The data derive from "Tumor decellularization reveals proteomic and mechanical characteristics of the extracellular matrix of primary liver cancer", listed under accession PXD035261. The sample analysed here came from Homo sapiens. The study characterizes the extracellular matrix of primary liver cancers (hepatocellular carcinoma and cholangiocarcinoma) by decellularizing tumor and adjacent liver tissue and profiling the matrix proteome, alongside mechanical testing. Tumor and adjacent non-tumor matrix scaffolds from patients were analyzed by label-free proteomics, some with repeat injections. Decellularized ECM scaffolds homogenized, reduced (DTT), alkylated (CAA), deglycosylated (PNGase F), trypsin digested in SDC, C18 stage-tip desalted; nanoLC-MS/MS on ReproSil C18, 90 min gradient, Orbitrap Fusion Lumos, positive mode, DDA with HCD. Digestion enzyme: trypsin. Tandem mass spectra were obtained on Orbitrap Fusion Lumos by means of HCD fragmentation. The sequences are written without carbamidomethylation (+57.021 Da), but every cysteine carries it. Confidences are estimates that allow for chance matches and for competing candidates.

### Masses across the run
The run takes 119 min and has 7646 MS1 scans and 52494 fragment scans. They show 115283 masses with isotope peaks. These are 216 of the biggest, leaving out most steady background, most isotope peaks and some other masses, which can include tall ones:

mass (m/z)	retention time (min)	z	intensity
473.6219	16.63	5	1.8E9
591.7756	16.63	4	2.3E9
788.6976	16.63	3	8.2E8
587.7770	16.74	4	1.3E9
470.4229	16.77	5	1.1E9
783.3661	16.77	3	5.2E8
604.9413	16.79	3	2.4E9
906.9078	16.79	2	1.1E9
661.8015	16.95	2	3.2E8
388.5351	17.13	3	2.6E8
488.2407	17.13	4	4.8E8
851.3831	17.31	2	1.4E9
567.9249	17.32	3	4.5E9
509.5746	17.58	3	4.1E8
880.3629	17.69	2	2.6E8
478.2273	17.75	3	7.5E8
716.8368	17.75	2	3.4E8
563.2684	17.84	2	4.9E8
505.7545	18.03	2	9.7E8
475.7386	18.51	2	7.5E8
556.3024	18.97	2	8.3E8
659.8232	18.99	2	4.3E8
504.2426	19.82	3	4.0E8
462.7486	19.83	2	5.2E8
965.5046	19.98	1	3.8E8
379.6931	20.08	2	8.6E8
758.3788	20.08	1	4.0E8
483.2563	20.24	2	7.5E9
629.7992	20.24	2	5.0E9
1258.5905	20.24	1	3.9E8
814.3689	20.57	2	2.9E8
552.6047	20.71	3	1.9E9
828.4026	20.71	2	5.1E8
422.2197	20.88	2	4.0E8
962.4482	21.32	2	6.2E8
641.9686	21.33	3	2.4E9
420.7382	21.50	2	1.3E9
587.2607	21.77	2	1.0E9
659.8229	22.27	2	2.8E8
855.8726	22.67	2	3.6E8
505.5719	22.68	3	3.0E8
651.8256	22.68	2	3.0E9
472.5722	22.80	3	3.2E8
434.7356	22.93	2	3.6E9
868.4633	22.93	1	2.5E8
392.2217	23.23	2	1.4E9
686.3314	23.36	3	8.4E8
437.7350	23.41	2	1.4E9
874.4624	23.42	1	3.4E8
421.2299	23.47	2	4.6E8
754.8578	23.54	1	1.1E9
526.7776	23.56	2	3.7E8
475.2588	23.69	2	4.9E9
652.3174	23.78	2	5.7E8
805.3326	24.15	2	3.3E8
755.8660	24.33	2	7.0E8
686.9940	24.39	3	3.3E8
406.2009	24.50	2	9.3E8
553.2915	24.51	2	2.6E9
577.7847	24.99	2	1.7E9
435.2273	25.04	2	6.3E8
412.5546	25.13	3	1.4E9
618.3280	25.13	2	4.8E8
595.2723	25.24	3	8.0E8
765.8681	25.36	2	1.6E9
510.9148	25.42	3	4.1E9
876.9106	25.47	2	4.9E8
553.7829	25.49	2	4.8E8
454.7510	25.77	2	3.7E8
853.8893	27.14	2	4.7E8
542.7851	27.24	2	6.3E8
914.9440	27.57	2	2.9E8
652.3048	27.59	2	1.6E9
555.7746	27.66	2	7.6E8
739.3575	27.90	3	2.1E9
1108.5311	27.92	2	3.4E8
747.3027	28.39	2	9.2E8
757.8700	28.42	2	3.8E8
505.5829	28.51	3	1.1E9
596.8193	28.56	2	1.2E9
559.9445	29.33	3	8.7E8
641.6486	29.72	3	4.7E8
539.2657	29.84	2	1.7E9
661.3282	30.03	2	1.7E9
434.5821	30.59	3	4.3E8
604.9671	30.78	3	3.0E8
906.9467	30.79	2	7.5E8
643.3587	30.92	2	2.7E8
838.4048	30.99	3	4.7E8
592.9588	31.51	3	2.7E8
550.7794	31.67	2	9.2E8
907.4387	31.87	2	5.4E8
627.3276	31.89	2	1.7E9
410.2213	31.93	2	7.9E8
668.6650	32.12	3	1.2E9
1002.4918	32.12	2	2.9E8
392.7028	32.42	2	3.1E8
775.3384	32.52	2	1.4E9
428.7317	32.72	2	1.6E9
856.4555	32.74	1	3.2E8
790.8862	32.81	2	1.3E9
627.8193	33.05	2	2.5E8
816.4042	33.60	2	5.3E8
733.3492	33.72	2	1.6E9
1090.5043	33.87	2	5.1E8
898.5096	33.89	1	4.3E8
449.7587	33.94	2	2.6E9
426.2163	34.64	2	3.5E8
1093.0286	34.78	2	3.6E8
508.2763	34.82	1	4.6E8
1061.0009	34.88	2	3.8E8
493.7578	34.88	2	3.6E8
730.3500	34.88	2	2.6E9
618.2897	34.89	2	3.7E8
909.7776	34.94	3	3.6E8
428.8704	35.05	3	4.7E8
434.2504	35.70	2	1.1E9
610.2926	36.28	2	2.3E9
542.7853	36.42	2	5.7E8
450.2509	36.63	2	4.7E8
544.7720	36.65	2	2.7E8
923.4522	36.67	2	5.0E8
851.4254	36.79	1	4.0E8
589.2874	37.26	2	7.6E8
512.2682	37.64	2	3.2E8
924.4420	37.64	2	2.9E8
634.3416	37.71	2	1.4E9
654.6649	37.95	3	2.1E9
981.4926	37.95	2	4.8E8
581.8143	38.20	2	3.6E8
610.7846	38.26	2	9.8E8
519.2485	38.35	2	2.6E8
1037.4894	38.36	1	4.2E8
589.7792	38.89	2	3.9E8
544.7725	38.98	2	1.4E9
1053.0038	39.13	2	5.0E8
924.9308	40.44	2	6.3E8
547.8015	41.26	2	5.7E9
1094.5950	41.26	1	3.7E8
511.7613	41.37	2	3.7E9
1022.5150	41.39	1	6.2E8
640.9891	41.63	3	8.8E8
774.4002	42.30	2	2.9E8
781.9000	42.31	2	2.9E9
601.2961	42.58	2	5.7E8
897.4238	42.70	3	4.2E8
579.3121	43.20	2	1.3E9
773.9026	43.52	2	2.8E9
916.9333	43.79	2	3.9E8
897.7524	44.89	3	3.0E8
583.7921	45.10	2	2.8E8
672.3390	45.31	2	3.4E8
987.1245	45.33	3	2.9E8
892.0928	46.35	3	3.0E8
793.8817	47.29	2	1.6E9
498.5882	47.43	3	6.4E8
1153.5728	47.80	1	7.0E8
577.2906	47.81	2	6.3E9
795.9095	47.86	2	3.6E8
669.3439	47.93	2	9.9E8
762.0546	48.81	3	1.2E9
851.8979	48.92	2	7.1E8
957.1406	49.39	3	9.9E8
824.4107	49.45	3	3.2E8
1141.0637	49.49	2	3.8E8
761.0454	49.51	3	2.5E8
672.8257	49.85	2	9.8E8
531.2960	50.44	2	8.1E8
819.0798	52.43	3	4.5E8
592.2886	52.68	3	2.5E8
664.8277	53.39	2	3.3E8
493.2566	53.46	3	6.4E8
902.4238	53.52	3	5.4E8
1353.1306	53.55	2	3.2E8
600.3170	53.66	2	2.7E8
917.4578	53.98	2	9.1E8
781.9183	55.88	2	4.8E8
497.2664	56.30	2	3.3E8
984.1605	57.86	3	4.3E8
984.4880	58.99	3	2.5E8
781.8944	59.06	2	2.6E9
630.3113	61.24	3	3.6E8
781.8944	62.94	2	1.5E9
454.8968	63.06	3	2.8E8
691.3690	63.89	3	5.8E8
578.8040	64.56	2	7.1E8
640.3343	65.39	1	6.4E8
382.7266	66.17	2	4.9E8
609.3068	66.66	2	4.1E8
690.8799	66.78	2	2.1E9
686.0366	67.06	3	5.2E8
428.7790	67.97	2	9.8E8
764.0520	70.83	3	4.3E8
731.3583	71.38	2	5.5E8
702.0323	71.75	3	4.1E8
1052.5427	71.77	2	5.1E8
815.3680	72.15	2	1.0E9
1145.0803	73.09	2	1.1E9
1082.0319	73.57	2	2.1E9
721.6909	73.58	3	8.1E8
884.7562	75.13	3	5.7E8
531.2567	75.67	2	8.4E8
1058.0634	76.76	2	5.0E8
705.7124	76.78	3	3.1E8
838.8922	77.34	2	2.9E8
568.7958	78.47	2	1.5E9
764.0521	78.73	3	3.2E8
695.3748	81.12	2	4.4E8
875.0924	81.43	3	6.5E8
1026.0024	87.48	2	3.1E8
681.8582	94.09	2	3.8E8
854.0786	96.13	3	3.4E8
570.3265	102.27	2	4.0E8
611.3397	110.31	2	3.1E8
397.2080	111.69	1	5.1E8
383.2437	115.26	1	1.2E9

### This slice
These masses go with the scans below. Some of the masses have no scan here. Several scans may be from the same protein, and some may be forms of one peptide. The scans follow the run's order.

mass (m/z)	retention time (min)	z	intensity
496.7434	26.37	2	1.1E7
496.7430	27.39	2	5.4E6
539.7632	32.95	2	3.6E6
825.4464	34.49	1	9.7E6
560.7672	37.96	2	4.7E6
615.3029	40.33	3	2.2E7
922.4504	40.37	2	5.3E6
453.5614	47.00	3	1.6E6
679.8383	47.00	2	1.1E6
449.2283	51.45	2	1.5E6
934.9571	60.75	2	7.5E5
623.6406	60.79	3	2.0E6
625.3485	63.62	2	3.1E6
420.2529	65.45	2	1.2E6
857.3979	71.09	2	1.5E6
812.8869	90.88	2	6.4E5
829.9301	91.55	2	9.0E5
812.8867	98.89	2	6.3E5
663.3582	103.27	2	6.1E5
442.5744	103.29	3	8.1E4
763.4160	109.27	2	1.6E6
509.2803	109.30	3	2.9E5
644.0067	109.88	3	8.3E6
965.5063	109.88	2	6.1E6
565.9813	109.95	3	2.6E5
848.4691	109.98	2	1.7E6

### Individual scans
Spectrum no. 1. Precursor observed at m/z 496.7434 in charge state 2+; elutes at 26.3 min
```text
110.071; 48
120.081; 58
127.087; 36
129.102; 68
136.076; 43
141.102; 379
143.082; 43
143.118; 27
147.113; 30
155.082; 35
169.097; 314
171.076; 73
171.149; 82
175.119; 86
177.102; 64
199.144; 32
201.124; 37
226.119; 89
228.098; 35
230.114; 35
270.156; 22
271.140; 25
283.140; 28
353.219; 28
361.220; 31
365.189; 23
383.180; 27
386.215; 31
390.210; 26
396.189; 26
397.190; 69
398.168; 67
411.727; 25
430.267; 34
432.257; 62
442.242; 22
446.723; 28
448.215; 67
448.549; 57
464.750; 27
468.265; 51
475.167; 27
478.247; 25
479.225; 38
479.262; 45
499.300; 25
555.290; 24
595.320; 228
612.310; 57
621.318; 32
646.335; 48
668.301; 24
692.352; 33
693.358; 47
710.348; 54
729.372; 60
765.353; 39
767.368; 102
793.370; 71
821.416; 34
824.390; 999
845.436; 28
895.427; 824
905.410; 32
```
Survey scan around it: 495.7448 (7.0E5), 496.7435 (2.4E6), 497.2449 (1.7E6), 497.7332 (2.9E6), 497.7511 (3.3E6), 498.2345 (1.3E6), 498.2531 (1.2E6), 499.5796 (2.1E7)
Marked peaks:
y1 +R 175.119
y3 +SV 361.220
y4 +A 432.257
y5 +Y 595.320
y6 +D 710.348
y7 +G 767.368
y8 +G 824.390
y9 +A 895.427
y9^2 448.215
b2 +PA 169.097
b3 +G 226.119
b4 +G 283.140
b5 +D 398.168
a2 141.102
Y immonium 136.076
Shortlist: {"PAGGDYASVR": 0.99}
Protein: Protein FAM151A (FAM151A, Q8WW52)

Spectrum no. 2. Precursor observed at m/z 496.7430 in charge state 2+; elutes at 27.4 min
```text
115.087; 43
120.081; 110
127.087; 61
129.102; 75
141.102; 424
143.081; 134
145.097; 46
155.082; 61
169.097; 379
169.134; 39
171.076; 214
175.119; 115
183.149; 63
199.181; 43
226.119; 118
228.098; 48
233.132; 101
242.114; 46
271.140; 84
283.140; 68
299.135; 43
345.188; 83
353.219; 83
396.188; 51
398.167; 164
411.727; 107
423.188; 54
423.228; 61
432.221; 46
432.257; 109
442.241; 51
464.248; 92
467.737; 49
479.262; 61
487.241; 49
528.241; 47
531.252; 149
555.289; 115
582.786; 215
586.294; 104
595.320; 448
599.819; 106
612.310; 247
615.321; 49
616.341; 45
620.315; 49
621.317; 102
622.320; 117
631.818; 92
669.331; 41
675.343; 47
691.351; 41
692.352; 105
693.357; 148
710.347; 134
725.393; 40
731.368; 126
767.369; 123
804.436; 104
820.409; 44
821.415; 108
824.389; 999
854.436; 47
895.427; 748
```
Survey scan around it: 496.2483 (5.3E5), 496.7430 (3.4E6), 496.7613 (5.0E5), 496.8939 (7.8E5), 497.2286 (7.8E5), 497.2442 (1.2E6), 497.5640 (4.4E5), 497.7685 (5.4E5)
Same precursor as scan 1. The peaks in common include that scan's b5, y1, y4, y5, y6, y7, y8 and y9.
Marked peaks:
y1 +R 175.119
y4 +ASV 432.257
y5 +Y 595.320
y6 +D 710.347
y7 +G 767.369
y8 +G 824.389
y9 +A 895.427
b2 +PA 169.097
b3 +G 226.119
b4 +G 283.140
b5 +D 398.167
a2 141.102
Shortlist: {"PAGGDYASVR": 0.99}
Protein: Protein FAM151A (FAM151A, Q8WW52)

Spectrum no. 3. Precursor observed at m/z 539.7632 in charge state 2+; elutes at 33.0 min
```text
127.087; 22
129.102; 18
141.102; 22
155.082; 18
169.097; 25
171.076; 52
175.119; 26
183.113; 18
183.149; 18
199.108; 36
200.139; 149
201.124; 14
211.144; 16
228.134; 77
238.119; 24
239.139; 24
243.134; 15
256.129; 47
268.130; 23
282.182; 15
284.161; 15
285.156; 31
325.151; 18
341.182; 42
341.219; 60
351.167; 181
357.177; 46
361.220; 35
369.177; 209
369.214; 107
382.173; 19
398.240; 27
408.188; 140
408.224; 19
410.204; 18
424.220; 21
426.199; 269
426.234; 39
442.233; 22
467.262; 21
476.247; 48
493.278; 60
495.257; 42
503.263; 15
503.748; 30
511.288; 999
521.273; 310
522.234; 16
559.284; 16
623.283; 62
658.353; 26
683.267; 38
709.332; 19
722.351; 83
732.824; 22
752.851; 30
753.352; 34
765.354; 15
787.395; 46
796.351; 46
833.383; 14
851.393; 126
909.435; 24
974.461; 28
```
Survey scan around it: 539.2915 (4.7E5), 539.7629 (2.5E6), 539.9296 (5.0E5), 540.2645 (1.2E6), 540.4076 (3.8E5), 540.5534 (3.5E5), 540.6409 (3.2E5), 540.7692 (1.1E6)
Marked peaks:
y1 +R 175.119
y3 +SV 361.220
y4 +D 476.247
y5 +M[Oxidation] 623.283
y6 +V 722.351
y7 +E 851.393
y7^2 426.199
b2 +NL 228.134
b3 +E 357.177
y5-CH4SO 559.284
y6-CH4SO 658.353
y7-CH4SO 787.395
y7-H2O 833.383
a2 200.139
Shortlist: {"NLEVM[Oxidation]DSVR": 0.99}
Protein: Protein Wnt-4 (WNT4, P56705)

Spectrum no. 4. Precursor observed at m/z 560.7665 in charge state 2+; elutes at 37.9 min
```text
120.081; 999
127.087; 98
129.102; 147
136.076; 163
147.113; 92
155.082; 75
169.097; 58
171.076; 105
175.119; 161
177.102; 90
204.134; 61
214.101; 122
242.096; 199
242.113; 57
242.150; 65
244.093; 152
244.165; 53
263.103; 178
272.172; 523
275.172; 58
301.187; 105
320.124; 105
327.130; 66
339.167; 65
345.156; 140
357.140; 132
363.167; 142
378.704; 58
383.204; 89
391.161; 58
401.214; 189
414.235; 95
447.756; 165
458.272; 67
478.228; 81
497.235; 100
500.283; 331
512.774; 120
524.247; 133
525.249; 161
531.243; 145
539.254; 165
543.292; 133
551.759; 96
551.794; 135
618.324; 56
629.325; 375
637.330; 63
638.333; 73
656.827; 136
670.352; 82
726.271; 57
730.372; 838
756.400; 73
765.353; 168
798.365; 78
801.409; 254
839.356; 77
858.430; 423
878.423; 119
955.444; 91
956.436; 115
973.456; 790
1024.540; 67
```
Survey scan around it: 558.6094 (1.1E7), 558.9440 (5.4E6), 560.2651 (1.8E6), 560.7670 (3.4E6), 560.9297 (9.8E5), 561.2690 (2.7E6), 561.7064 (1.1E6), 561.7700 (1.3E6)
Marked peaks:
y1 +R 175.119
y2 +P 272.172
y3 +E 401.214
y4 +V 500.283
y5 +E 629.325
y6 +T 730.372
y7 +A 801.409
y8 +G 858.430
y9 +D 973.456
b2 +FD 263.103
b3 +G 320.124
b4 +A 391.161
y3-H2O 383.204
y9-H2O 955.444
y9-NH3 956.436
y9-H2O^2 478.228
a4 363.167
prec-H2O^2 551.759
DGA internal 244.093
F immonium 120.081
Shortlist: {"FDGATEVEPR": 0.99}
Protein: Protein Wnt-4 (WNT4, P56705)

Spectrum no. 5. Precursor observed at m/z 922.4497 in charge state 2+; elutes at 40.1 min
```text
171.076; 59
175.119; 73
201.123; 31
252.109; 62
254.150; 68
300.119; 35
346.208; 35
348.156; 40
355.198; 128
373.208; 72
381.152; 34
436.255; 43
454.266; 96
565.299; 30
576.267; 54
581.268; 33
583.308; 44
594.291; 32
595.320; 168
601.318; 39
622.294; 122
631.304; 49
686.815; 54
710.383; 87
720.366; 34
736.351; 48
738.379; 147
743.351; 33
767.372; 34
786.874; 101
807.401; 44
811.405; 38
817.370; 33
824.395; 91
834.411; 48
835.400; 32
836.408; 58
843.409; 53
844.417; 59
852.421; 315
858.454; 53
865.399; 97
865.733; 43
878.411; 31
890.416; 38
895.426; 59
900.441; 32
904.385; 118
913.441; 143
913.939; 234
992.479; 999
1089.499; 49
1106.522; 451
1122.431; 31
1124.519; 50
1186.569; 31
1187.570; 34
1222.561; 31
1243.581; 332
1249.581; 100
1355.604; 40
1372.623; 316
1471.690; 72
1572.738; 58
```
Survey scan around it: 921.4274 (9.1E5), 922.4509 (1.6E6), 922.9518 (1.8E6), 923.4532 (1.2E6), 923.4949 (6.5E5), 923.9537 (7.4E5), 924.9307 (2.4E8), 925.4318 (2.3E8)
Against scan 1, this peptide measures about 851.41 Da heavier. Shared peaks include that scan's y1, y5, y7, y8 and y9. Shifted by that mass: scan 1's b5 to 1249.581 (b13 here).
Marked peaks:
y1 +R 175.119
y5 595.320
y7 +GD 767.372
y8 +G 824.395
y9 +A 895.426
y10 +P 992.479
y11 +N 1106.522
y12 +H 1243.581
y12^2 622.294
y13 +E 1372.623
y13^2 686.815
y14 +V 1471.690
y14^2 736.351
y15 +T 1572.738
y15^2 786.874
y16^2 +V 836.408
b4 373.208
b6 +VE 601.318
b7 +H 738.379
b8 +N 852.421
b13 1249.581
b17^2 835.400
y11-NH3 1089.499
y13-NH3 1355.604
b3-H2O 254.150
b4-H2O 355.198
b5-H2O 454.266
b6-H2O 583.308
b7-H2O 720.366
b8-H2O 834.411
a7 710.383
prec-H2O^2 913.441
prec-NH3^2 913.939
TV internal 201.123
HN internal 252.109
EHN internal 381.152
Shortlist: {"ATVTVEHNPAGGDYASVR": 0.99}
Protein: Protein FAM151A (FAM151A, Q8WW52)

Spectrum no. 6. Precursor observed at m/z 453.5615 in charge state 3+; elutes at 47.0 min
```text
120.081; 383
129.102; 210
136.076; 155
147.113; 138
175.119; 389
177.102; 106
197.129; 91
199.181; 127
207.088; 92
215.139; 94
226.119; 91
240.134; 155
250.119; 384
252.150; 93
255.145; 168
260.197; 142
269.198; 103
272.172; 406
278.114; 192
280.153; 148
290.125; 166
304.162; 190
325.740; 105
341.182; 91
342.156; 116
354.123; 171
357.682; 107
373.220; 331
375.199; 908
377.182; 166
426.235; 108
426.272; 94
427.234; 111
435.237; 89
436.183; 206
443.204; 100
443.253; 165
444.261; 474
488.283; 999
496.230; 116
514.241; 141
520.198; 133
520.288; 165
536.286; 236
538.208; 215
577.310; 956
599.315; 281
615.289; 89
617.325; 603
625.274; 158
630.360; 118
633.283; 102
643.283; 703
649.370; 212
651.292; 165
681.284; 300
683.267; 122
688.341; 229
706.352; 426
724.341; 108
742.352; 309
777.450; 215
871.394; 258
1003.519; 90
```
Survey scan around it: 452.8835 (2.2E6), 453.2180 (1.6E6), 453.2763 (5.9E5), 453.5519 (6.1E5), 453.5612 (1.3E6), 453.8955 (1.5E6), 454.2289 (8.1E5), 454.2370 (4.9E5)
Marked peaks:
y1 +R 175.119
y2 +E 304.162
y3 +A 375.199
y4 +L 488.283
y5 +E 617.325
b3 +GFH 342.156
b4 +T 443.204
b5 +A 514.241
b6 +Q[Deamidated] 643.283
b7 +V 742.352
b8 +E 871.394
y5-H2O 599.315
b5-H2O 496.230
b6-H2O 625.274
b7-H2O 724.341
a2 177.102
a6 615.289
F immonium 120.081
Shortlist: {"GFHTAQ[Deamidated]VELAER": 0.99}
Protein: Protein Wnt-4 (WNT4, P56705)

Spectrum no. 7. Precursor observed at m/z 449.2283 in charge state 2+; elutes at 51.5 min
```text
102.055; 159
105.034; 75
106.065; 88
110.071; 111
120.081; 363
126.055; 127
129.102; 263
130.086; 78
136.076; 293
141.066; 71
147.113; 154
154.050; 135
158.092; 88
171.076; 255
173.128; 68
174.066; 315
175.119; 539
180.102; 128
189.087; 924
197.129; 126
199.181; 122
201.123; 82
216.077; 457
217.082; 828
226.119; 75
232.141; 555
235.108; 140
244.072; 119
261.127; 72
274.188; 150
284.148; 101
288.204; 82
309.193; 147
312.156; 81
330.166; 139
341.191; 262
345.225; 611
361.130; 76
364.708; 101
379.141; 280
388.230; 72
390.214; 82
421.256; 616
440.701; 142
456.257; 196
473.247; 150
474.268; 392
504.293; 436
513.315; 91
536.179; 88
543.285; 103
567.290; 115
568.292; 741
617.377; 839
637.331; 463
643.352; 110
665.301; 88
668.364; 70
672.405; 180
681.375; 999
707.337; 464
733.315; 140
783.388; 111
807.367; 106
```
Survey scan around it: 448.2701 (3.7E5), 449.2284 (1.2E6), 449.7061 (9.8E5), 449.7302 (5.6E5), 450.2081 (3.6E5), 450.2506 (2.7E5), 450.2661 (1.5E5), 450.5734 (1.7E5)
Marked peaks:
y1 +R 175.119
y2 +V 274.188
y3 +F 421.256
y4 +M[Oxidation] 568.292
y5 +L 681.375
y5^2 341.191
b2 +SE 217.082
b3 +L 330.166
y1-NH3 158.092
y4-CH4SO 504.293
y5-CH4SO 617.377
y5-CH4SO^2 309.193
b3-H2O 312.156
a2 189.087
E immonium 102.055
F immonium 120.081
Shortlist: {"SELM[Oxidation]FVR": 0.98}
Protein: Sushi, von Willebrand factor type A, EGF and pentraxin domain-containing protein 1 (SVEP1, Q4LDE5)

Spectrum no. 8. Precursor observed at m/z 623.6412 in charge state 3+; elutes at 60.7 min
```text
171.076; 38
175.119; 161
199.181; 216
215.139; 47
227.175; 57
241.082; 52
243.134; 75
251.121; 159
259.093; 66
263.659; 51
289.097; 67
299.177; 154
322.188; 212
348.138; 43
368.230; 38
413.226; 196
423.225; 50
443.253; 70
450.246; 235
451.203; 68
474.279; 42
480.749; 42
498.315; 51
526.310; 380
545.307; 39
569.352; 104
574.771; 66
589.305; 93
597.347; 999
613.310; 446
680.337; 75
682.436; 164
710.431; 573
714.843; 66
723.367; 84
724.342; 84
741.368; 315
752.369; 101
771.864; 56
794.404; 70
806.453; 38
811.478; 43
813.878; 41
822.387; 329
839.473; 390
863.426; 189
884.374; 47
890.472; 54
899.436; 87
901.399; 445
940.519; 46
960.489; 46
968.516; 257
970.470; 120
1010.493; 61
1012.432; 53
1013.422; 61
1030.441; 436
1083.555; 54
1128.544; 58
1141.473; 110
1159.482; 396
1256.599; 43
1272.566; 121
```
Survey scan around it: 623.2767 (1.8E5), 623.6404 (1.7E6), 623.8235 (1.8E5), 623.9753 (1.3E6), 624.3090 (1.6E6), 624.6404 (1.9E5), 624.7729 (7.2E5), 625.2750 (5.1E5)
Marked peaks:
y1 +R 175.119
y2 +F 322.188
y3 +Q 450.246
y4 +Y 613.310
y5 +Q 741.368
y6 +C 901.399
y6^2 451.203
y7 +E 1030.441
y8 +E 1159.482
y9 +I 1272.566
b4 413.226
b5 +L 526.310
b5^2 263.659
b6 +A 597.347
b6^2 299.177
b7 +I 710.431
b8 +E 839.473
b9 +E 968.516
b10 +C 1128.544
b11 +Q 1256.599
y5-NH3 724.342
y6-NH3 884.374
y7-H2O 1012.432
y7-NH3 1013.422
y8-H2O 1141.473
a5 498.315
a6 569.352
a7 682.436
a8 811.478
a9 940.519
IE-CO internal 215.139
EE-H2O internal 241.082
IE internal 243.134
EE internal 259.093
CQ internal 289.097
Shortlist: {"RGAQLAIEECQYQFR": 0.99}
Protein: Protein Wnt-4 (WNT4, P56705)

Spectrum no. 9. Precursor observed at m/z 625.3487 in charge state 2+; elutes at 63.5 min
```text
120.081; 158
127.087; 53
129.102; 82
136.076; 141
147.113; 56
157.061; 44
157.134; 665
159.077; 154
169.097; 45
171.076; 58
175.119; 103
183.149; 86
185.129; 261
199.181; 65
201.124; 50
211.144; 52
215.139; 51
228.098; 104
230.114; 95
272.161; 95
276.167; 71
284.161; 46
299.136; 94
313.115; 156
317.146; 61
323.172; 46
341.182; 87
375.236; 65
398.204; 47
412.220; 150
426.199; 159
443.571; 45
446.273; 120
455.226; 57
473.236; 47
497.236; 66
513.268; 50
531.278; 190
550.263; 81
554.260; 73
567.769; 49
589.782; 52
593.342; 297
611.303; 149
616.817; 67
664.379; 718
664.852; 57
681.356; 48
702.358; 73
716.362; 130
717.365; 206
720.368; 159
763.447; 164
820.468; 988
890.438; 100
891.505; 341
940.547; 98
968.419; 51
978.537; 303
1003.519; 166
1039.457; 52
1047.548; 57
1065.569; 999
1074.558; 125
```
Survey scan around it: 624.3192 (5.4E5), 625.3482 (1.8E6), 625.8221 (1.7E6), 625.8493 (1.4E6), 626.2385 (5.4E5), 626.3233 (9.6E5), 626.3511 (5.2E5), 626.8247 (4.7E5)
Marked peaks:
y1 +R 175.119
y2 +T 276.167
y3 +V 375.236
y4 +A 446.273
y5 +F 593.342
y6 +A 664.379
y7 +V 763.447
y8 +G 820.468
y9 +A 891.505
y10 +S 978.537
y11 +S 1065.569
b2 +AI 185.129
b3 +S 272.161
b4-H2O 341.182
b5-H2O 412.220
a2 157.134
SA internal 159.077
IS internal 201.124
F immonium 120.081
Shortlist: {"AISSAGVAFAVTR": 0.99}
Protein: Protein Wnt-4 (WNT4, P56705)

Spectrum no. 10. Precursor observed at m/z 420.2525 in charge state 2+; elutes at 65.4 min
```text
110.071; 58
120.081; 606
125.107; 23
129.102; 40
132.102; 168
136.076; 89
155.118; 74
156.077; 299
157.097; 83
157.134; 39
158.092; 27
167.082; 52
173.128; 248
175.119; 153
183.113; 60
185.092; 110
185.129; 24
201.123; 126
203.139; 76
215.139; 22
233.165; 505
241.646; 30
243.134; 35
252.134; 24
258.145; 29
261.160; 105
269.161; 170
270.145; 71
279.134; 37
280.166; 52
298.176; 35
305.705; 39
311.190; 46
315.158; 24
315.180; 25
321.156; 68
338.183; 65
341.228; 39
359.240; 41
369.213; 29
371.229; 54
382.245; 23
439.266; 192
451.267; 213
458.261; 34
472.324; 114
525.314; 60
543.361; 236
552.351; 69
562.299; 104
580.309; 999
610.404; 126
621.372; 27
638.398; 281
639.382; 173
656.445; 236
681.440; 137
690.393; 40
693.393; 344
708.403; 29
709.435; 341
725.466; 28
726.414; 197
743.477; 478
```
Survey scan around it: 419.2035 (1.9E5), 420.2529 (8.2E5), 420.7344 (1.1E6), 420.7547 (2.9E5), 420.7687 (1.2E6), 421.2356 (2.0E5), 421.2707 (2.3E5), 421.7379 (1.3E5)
Marked peaks:
y1 +H 156.077
y2 +L 269.161
y3 +L 382.245
y4 +G 439.266
y5 +L 552.351
y6 +S 639.382
y7 +S 726.414
b2 +LS 201.123
b5 +SLG 458.261
y6-H2O 621.372
y6-H2O^2 311.190
y7-H2O 708.403
b2-H2O 183.113
b3-H2O 270.145
a2 173.128
SLG internal 258.145
SLGL internal 371.229
H immonium 110.071
Shortlist: {"LSSLGLLH": 0.99}
Protein: Protein FAM151A (FAM151A, Q8WW52)

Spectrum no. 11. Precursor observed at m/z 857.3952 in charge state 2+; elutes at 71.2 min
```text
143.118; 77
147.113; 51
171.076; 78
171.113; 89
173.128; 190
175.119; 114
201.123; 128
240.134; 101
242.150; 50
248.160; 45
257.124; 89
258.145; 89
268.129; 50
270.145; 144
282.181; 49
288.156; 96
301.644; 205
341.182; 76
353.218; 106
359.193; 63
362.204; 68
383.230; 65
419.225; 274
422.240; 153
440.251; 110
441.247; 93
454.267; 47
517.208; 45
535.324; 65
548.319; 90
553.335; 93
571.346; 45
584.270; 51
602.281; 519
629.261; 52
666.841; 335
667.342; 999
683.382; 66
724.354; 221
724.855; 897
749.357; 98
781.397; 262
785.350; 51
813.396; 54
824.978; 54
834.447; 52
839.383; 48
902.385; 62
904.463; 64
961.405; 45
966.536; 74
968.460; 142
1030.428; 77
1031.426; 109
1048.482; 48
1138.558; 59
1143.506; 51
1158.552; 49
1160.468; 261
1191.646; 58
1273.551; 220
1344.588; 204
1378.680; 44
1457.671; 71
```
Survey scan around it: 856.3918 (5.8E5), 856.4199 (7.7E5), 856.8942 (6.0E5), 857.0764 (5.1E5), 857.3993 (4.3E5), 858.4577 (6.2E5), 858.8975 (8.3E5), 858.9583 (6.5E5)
Marked peaks:
y1 +R 175.119
y6 902.385
y7 +E 1031.426
y8 +E 1160.468
y9 +I 1273.551
y10 +A 1344.588
y11 +L 1457.671
b3 +GAQ 257.124
b5 +LA 441.247
Shortlist: {"GAQLAIEECQYQ[Deamidated]FR": 0.50, "GAQLAIEECQ[Deamidated]YQFR": 0.45}
The peaks do not settle the modification site.
Protein: Protein Wnt-4 (WNT4, P56705)

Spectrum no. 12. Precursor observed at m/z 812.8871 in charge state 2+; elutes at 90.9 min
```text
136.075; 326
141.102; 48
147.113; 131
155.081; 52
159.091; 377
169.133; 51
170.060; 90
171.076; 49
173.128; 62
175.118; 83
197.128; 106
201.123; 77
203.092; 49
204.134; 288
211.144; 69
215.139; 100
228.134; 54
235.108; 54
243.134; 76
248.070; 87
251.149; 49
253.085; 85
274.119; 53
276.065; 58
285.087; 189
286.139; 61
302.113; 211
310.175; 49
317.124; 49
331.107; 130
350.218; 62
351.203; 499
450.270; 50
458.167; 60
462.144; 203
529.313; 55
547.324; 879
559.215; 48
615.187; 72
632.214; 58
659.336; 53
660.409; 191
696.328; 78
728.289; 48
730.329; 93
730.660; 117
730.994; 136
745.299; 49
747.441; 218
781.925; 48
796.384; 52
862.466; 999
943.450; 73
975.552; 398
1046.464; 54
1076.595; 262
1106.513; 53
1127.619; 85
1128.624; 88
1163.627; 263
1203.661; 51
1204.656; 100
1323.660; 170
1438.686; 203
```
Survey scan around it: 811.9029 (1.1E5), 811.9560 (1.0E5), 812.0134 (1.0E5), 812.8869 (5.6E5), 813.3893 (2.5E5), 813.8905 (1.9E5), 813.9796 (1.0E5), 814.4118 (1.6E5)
Marked peaks:
y1 +K 147.113
y2 +G 204.134
y3 +F 351.203
y4 +V 450.270
y5 +P 547.324
y6 +L 660.409
y7 +S 747.441
y8 +D 862.466
y9 +L 975.552
y10 +T 1076.595
y11 +S 1163.627
y12 +C 1323.660
y13 +N[Deamidated] 1438.686
b2 +WN[Deamidated] 302.113
b3 +C 462.144
b2-NH3 285.087
b5-H2O 632.214
b6-H2O 745.299
a2 274.119
PV-CO internal 169.133
SL-CO internal 173.128
PV internal 197.128
SL internal 201.123
LP internal 211.144
TL internal 215.139
CS internal 248.070
N[Deamidated]C internal 276.065
W immonium 159.091
Shortlist: {"WN[Deamidated]CSTLDSLPVFGK": 0.99}
Protein: Protein Wnt-4 (WNT4, P56705)

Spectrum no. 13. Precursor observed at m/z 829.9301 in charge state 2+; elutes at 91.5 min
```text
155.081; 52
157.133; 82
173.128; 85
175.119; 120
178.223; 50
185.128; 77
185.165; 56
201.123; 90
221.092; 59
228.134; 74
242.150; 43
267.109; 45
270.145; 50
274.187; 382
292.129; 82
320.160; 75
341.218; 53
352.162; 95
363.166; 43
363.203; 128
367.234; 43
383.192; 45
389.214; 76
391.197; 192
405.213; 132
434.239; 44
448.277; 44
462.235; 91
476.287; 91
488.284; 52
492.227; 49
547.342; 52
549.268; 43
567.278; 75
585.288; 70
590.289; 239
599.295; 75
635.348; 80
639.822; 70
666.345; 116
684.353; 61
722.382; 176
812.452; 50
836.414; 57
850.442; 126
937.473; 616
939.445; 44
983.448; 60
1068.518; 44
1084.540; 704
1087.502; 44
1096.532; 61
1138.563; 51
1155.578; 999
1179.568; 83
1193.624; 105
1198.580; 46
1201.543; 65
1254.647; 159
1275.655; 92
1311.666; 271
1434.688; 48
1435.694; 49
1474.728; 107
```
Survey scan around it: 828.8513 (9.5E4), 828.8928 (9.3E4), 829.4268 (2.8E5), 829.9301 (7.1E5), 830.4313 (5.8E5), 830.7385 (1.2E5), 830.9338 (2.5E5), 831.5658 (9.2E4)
Marked peaks:
y1 +R 175.119
y2 +V 274.187
y3 +D 389.214
y4 +V 488.284
y5 +F 635.348
y7 +QS 850.442
y9 +FS 1084.540
y10 +A 1155.578
y11 +V 1254.647
y12 +G 1311.666
y13 +Y 1474.728
b2 +IA 185.128
b4 +YG 405.213
b7 +VAF 722.382
b9 +SQ 937.473
a2 157.133
YG internal 221.092
GVA internal 228.134
AYG internal 292.129
YGV internal 320.160
FSQ internal 363.166
AYGV internal 391.197
QSFV internal 462.235
Shortlist: {"IAYGVAFSQSFVDVR": 0.99}
Protein: Protein Wnt-4 (WNT4, P56705)

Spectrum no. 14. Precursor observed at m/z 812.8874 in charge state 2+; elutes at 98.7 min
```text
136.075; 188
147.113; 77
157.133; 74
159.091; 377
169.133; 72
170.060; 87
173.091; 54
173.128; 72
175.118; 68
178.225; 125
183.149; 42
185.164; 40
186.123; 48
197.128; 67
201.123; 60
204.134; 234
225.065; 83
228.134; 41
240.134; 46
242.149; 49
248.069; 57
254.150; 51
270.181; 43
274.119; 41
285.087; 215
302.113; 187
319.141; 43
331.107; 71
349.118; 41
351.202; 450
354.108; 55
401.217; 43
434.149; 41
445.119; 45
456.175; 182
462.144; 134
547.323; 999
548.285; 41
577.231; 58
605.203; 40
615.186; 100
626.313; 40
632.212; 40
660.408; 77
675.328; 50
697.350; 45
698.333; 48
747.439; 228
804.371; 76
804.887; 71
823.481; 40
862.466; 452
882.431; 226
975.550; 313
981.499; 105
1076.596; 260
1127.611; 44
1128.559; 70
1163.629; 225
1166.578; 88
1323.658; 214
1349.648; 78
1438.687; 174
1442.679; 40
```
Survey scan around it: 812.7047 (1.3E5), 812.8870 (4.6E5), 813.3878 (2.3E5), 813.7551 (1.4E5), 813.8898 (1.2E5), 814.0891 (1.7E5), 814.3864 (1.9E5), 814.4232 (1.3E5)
The same precursor as scan 12, but 8 min later. Shared peaks include scan 12's y6, y7, y8, y9, y10, y11, y12 and y13.
Marked peaks:
y1 +K 147.113
y2 +G 204.134
y3 +F 351.202
y5 +PV 547.323
y6 +L 660.408
y7 +S 747.439
y8 +D 862.466
y9 +L 975.550
y10 +T 1076.596
y11 +S 1163.629
y12 +C 1323.658
y13 +N[Deamidated] 1438.687
b2 +WN[Deamidated] 302.113
b3 +C 462.144
y2-H2O 186.123
b2-NH3 285.087
b3-NH3 445.119
b5-H2O 632.212
a2 274.119
a3 434.149
prec-NH3^2 804.371
PV-CO internal 169.133
SL-CO internal 173.128
PV internal 197.128
SL internal 201.123
CS internal 248.069
CST-H2O internal 331.107
CST internal 349.118
PVFG internal 401.217
W immonium 159.091
Shortlist: {"WN[Deamidated]CSTLDSLPVFGK": 0.99}
Protein: Protein Wnt-4 (WNT4, P56705)

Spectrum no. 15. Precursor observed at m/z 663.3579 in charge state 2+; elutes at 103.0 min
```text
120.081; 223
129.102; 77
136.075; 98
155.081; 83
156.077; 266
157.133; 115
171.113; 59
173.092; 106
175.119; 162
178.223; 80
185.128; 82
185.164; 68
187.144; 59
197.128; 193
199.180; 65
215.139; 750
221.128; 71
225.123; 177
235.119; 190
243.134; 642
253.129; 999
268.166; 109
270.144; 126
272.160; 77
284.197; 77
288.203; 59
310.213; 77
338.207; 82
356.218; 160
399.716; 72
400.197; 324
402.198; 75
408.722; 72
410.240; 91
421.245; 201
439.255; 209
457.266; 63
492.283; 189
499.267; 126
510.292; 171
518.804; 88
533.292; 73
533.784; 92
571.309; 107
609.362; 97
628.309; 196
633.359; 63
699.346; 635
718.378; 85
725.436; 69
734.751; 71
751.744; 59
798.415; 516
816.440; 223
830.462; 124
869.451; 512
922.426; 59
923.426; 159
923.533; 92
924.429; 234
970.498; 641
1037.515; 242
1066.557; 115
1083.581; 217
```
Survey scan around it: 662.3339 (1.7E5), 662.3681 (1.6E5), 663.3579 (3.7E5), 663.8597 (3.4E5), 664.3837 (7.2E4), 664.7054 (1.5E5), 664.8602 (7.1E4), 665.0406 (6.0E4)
Marked peaks:
y1 +H 156.077
y2 +P 253.129
y3 +F 400.197
y4 +V 499.267
y5 +E 628.309
y6 +A 699.346
y7 +V 798.415
y8 +A 869.451
y9 +T 970.498
y10 +L 1083.581
b2 +EL 243.134
b3 +L 356.218
b4 +T 457.266
y2-H2O 235.119
y10-H2O^2 533.292
b2-H2O 225.123
b3-H2O 338.207
b4-H2O 439.255
b5-H2O 510.292
b6-H2O 609.362
a2 215.139
TA-H2O internal 155.081
AV internal 171.113
TA internal 173.092
TAV internal 272.160
F immonium 120.081
Shortlist: {"ELLTAVAEVFPH": 0.99}
Protein: Protein FAM151A (FAM151A, Q8WW52)

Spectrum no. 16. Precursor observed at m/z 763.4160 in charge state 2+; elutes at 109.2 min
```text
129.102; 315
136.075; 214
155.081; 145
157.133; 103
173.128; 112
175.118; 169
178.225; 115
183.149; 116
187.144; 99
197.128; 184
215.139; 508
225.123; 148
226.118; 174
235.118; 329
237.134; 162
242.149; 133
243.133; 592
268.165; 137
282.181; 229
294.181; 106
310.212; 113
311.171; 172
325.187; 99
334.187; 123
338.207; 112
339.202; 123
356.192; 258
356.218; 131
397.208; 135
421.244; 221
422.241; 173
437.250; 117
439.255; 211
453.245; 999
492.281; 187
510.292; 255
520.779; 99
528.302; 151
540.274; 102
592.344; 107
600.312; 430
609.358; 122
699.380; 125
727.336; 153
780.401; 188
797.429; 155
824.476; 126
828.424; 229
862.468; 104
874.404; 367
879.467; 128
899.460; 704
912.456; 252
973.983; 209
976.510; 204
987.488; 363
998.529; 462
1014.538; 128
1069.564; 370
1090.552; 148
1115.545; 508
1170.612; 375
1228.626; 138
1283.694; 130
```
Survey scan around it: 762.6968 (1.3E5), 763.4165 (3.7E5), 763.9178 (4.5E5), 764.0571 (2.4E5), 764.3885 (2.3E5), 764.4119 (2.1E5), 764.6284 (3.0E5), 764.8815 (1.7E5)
Relative to scan 15, this peptide measures about 200.12 Da heavier. Shared peaks include that scan's b2 and b3. Moved by the same mass: scan 15's y1 to 356.192 (y3 here), y2 to 453.245 (y4 here), y3 to 600.312 (y5 here), y4 to 699.380 (y6 here), y5 to 828.424 (y7 here).
Marked peaks:
y3 +HVT 356.192
y4 +P 453.245
y5 +F 600.312
y6 +V 699.380
y7 +E 828.424
y8 +A 899.460
y9 +V 998.529
y10 +A 1069.564
y11 +T 1170.612
y12 +L 1283.694
b2 +EL 243.133
b3 +L 356.218
b5 +TA 528.302
b2-H2O 225.123
b3-H2O 338.207
b4-H2O 439.255
b5-H2O 510.292
b6-H2O 609.358
a2 215.139
PH internal 235.118
HV internal 237.134
AVA internal 242.149
PHV internal 334.187
Shortlist: {"ELLTAVAEVFPHVT": 0.99}
Protein: Protein FAM151A (FAM151A, Q8WW52)

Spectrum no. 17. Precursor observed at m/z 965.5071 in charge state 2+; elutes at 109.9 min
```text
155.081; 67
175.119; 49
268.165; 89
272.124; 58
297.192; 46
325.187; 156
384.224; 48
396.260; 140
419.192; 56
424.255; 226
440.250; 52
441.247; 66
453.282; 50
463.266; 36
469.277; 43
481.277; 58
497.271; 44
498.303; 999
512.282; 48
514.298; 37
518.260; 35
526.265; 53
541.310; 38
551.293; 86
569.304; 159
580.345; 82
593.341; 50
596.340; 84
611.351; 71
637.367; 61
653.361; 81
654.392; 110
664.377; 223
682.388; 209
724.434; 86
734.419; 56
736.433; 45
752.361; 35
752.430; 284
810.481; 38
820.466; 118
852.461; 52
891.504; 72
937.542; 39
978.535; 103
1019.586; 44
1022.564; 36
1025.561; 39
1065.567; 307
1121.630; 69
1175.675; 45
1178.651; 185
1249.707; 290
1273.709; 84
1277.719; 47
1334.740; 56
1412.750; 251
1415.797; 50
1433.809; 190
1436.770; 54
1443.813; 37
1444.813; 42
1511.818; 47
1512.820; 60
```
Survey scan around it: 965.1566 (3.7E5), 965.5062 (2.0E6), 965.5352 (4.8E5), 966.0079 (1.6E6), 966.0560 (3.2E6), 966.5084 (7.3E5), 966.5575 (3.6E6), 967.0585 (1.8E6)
Compared with scan 9, the neutral mass is about 680.32 Da heavier. Shared peaks include scan 9's y1, y5, y6, y8, y9, y10 and y11.
Marked peaks:
y1 +R 175.119
y5 593.341
y6 +A 664.377
y8 +GV 820.466
y9 +A 891.504
y10 +S 978.535
y11 +S 1065.567
y12 +I 1178.651
y14 +YA 1412.750
y15 +V 1511.818
b3 +EAA 272.124
b4 +F 419.192
b5 +V 518.260
b7 +YA 752.361
y15 13C 1512.820
Shortlist: {"EAAFVYAISSAGVAFAVTR": 0.98}
Protein: Protein Wnt-4 (WNT4, P56705)

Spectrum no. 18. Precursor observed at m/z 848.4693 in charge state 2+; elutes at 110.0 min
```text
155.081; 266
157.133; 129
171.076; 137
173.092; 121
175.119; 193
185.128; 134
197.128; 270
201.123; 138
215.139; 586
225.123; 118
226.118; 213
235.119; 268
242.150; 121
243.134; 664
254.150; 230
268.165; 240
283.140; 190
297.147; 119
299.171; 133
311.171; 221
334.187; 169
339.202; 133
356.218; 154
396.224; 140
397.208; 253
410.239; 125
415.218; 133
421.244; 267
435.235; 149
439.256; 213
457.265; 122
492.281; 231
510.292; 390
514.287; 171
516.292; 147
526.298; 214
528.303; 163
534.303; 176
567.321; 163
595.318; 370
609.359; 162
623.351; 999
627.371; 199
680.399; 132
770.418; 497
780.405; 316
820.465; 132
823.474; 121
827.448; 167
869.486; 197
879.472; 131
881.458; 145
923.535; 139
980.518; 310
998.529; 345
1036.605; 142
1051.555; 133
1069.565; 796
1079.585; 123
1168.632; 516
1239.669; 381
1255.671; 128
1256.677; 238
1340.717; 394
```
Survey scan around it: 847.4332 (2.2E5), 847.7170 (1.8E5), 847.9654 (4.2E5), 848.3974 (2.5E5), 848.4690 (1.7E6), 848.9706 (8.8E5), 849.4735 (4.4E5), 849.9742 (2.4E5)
Against scan 16, the neutral mass is about 170.11 Da heavier. Recurring here: that scan's b2, b3 and b5. Shifted by that mass: that scan's y3 to 526.298 (y5 here), y4 to 623.351 (y6 here), y5 to 770.418 (y7 here), y6 to 869.486 (y8 here), y7 to 998.529 (y9 here).
Marked peaks:
y5 526.298
y6 +P 623.351
y7 +F 770.418
y8 +V 869.486
y9 +E 998.529
y10 +A 1069.565
y11 +V 1168.632
y12 +A 1239.669
y13 +T 1340.717
b2 +EL 243.134
b3 +L 356.218
b4 +T 457.265
b5 +A 528.303
b6 +V 627.371
b8 +AE 827.448
y9-H2O 980.518
y10-H2O 1051.555
b2-H2O 225.123
b4-H2O 439.256
b5-H2O 510.292
b6-H2O 609.359
b7-H2O 680.399
a2 215.139
TA-H2O internal 155.081
TA internal 173.092
VT internal 201.123
PH internal 235.119
AVA internal 242.150
PHV internal 334.187
PHVT internal 435.235
PHVTV internal 534.303
Shortlist: {"ELLTAVAEVFPHVTVA": 0.99}
Protein: Protein FAM151A (FAM151A, Q8WW52)

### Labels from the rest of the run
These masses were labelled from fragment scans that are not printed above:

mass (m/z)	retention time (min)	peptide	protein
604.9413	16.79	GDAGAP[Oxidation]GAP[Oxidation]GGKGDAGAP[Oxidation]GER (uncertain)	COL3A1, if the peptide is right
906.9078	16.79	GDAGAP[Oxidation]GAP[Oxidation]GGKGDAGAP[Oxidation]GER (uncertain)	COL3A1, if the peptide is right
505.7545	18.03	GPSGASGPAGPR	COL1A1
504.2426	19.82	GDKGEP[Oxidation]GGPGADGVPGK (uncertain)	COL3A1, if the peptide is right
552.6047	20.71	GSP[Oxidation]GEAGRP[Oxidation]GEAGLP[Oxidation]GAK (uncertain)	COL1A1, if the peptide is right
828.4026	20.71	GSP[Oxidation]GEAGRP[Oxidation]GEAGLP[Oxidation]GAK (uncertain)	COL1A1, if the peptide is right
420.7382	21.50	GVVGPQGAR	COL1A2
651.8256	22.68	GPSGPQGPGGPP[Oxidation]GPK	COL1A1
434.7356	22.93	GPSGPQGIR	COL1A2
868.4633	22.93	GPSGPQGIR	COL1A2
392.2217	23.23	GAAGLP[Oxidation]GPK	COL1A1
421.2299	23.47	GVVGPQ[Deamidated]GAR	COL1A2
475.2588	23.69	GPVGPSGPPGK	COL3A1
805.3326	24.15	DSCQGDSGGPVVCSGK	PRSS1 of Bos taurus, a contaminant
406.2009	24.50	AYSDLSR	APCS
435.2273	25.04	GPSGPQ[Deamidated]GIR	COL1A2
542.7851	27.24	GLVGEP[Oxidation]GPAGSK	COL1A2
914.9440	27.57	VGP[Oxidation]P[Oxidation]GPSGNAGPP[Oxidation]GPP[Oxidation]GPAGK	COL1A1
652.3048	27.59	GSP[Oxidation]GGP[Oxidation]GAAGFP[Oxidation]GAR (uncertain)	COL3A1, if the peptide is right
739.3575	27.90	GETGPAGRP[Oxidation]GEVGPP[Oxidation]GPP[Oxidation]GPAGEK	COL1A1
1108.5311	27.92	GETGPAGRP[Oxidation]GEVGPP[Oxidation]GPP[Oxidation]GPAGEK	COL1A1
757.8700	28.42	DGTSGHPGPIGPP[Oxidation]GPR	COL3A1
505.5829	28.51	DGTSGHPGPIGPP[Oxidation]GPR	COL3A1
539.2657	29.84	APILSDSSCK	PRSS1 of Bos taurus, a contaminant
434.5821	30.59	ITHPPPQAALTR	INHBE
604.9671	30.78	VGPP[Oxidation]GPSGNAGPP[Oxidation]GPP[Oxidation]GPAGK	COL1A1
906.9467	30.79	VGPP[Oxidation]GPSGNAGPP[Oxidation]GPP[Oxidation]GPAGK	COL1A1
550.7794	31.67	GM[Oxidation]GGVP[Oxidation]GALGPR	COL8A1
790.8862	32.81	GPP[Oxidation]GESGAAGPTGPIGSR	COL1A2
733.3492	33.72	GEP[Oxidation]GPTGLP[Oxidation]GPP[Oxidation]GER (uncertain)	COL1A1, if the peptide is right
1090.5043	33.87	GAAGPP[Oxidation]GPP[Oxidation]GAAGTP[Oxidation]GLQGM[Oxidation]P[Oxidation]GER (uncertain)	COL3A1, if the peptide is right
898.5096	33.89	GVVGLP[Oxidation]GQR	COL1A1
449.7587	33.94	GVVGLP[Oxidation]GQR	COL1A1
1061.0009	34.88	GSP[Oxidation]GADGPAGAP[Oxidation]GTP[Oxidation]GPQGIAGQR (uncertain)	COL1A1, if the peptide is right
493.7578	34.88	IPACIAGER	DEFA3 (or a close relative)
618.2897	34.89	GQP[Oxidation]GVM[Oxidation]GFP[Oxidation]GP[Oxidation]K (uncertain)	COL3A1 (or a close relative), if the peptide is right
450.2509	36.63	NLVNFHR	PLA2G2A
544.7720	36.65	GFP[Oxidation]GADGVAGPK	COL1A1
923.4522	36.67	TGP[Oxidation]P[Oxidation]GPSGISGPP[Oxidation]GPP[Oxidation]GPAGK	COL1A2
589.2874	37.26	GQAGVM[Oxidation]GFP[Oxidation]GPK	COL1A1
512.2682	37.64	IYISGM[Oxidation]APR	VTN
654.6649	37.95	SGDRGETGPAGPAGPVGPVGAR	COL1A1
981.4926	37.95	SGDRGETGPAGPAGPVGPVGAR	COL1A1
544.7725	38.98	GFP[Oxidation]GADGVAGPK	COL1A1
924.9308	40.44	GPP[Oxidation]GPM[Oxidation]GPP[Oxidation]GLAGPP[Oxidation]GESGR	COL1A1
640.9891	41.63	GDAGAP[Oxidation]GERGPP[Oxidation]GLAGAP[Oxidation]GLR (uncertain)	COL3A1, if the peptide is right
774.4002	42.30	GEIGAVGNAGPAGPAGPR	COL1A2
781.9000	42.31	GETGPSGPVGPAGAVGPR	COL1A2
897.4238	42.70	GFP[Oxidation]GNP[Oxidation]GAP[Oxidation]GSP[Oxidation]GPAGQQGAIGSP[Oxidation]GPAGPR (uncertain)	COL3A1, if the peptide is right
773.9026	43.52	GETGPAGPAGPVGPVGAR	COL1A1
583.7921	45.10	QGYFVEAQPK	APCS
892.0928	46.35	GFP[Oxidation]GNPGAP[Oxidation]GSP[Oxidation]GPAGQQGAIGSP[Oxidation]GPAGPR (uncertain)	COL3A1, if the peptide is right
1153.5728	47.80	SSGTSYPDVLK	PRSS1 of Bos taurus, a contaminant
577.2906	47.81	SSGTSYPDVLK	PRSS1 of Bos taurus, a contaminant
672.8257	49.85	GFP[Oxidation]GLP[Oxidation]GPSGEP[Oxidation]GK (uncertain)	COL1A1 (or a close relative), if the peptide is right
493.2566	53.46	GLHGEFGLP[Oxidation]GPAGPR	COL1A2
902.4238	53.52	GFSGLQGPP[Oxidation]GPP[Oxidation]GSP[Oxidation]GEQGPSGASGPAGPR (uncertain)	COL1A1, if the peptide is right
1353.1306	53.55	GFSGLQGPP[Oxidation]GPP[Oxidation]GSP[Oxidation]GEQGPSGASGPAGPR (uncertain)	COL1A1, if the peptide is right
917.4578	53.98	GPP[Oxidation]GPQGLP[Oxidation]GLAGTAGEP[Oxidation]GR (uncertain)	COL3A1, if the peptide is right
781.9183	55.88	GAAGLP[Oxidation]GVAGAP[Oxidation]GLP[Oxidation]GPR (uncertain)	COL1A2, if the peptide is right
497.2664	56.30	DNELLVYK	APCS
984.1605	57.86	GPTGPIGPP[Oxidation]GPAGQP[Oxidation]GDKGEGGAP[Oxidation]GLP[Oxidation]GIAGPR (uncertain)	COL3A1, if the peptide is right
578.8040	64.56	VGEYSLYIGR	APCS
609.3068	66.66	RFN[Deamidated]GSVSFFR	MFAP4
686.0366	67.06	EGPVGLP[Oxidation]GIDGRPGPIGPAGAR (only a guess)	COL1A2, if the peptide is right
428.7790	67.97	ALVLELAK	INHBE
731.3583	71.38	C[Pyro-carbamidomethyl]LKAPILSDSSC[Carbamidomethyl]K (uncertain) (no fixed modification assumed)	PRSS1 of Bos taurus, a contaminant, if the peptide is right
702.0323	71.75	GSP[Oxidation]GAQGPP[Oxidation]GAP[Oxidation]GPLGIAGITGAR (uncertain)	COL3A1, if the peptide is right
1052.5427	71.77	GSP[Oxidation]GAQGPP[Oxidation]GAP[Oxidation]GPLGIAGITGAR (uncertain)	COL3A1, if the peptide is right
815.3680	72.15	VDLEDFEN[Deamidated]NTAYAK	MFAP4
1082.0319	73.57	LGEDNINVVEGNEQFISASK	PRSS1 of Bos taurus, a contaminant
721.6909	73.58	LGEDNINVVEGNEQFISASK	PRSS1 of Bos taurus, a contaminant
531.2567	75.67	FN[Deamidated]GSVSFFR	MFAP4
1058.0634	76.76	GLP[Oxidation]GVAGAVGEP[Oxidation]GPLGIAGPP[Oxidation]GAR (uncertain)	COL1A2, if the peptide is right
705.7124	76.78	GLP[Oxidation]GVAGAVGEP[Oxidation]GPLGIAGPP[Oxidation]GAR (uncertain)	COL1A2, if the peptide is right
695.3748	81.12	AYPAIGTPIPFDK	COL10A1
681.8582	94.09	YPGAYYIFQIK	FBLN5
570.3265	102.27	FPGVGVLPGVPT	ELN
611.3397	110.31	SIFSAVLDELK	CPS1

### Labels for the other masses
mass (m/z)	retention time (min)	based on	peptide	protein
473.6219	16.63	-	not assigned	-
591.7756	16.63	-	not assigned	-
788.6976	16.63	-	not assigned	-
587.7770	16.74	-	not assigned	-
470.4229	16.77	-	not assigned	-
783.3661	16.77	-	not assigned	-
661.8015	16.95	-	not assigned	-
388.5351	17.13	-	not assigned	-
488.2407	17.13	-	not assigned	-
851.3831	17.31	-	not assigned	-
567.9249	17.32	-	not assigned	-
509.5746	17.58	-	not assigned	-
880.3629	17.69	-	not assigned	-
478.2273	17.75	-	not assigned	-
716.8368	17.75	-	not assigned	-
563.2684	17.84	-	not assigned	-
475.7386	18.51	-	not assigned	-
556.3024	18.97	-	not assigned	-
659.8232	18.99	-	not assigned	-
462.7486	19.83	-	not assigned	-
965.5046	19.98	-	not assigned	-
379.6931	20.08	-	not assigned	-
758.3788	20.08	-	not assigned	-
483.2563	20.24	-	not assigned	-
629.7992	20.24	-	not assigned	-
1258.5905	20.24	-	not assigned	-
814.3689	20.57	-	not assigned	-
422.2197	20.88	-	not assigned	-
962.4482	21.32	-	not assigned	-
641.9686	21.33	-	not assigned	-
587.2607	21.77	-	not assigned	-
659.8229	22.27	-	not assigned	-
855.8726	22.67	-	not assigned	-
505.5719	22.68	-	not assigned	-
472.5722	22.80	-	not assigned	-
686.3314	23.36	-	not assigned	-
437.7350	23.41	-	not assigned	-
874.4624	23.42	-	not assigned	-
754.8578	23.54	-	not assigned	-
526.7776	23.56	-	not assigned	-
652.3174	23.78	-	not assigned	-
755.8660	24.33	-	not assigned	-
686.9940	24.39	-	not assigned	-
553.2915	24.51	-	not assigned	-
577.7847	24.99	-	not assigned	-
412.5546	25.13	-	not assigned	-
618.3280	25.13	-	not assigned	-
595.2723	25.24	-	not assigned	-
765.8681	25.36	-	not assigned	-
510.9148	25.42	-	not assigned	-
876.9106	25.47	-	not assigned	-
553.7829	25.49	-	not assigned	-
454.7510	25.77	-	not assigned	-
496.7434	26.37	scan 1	PAGGDYASVR	FAM151A
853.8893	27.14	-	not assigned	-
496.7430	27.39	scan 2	PAGGDYASVR	FAM151A
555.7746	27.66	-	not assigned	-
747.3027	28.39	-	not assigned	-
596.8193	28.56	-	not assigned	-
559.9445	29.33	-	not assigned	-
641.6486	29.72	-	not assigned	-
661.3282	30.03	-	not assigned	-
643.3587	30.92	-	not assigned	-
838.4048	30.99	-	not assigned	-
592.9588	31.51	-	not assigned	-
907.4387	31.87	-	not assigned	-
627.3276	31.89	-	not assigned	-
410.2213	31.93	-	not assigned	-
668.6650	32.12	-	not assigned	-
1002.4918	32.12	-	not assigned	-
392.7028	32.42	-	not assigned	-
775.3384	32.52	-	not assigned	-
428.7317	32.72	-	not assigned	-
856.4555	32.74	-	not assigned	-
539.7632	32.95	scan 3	NLEVM[Oxidation]DSVR	WNT4
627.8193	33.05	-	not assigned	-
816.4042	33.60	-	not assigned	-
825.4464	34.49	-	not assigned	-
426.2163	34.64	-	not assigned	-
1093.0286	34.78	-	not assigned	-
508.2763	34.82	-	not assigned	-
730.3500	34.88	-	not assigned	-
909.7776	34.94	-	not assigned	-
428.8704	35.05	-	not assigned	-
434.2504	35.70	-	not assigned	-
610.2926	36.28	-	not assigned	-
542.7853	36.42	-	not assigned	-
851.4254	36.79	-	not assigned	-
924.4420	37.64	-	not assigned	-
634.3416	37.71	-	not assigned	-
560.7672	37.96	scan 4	FDGATEVEPR	WNT4
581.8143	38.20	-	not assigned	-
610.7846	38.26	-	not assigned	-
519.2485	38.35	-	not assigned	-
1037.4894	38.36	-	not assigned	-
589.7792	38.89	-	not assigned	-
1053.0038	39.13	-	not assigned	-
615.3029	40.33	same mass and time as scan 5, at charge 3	ATVTVEHNPAGGDYASVR	FAM151A
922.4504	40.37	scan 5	ATVTVEHNPAGGDYASVR	FAM151A
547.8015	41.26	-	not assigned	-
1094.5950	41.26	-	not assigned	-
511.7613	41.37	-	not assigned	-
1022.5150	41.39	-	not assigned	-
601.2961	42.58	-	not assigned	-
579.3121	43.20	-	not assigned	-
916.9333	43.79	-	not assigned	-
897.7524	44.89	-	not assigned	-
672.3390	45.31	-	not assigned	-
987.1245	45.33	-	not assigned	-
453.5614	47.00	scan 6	GFHTAQ[Deamidated]VELAER	WNT4
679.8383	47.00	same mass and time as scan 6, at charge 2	GFHTAQ[Deamidated]VELAER	WNT4
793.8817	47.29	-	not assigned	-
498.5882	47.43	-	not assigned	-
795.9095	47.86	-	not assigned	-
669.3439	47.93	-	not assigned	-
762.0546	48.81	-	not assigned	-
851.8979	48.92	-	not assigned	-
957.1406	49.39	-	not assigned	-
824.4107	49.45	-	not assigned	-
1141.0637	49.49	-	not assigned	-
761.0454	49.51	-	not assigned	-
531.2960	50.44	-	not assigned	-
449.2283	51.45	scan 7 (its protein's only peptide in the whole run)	SELM[Oxidation]FVR	SVEP1 (rests on one peptide)
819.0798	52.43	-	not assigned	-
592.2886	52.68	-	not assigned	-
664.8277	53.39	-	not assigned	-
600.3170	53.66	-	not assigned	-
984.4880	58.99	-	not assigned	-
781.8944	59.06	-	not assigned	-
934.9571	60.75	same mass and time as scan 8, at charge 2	RGAQLAIEECQYQFR	WNT4
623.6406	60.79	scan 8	RGAQLAIEECQYQFR	WNT4
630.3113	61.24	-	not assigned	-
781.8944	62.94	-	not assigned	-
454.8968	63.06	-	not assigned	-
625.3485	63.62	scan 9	AISSAGVAFAVTR	WNT4
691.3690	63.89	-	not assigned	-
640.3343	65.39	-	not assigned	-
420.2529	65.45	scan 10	LSSLGLLH	FAM151A
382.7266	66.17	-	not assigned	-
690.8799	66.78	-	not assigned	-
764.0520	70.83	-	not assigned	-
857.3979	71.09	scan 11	GAQLAIEECQYQ[Deamidated]FR (site uncertain)	WNT4
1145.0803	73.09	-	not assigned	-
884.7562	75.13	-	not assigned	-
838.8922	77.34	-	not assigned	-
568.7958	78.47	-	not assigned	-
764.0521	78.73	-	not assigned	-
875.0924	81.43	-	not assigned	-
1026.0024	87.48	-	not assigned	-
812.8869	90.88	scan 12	WN[Deamidated]CSTLDSLPVFGK	WNT4
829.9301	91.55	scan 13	IAYGVAFSQSFVDVR	WNT4
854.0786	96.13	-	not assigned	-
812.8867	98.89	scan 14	WN[Deamidated]CSTLDSLPVFGK	WNT4
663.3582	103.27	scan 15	ELLTAVAEVFPH	FAM151A
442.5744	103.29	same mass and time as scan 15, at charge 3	ELLTAVAEVFPH	FAM151A
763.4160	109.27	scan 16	ELLTAVAEVFPHVT	FAM151A
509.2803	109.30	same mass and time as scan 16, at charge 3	ELLTAVAEVFPHVT	FAM151A
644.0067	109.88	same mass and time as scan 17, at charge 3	EAAFVYAISSAGVAFAVTR	WNT4
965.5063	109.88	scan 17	EAAFVYAISSAGVAFAVTR	WNT4
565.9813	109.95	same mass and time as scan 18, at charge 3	ELLTAVAEVFPHVTVA	FAM151A
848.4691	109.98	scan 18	ELLTAVAEVFPHVTVA	FAM151A
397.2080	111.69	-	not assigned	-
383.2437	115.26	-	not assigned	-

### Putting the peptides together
- Scans 1, 2, 5, 10, 15, 16 and 18: 6 peptides of Protein FAM151A (FAM151A, Q8WW52). These scans cover residues 431-438, 462-477 and 535-552 of its 585 residues.
- Scans 3, 4, 6, 8, 9, 11, 12, 13, 14 and 17: 9 peptides of Protein Wnt-4 (WNT4, P56705). These scans cover residues 60-83, 87-100, 108-126, 159-173, 238-247 and 314-325 of its 351 residues.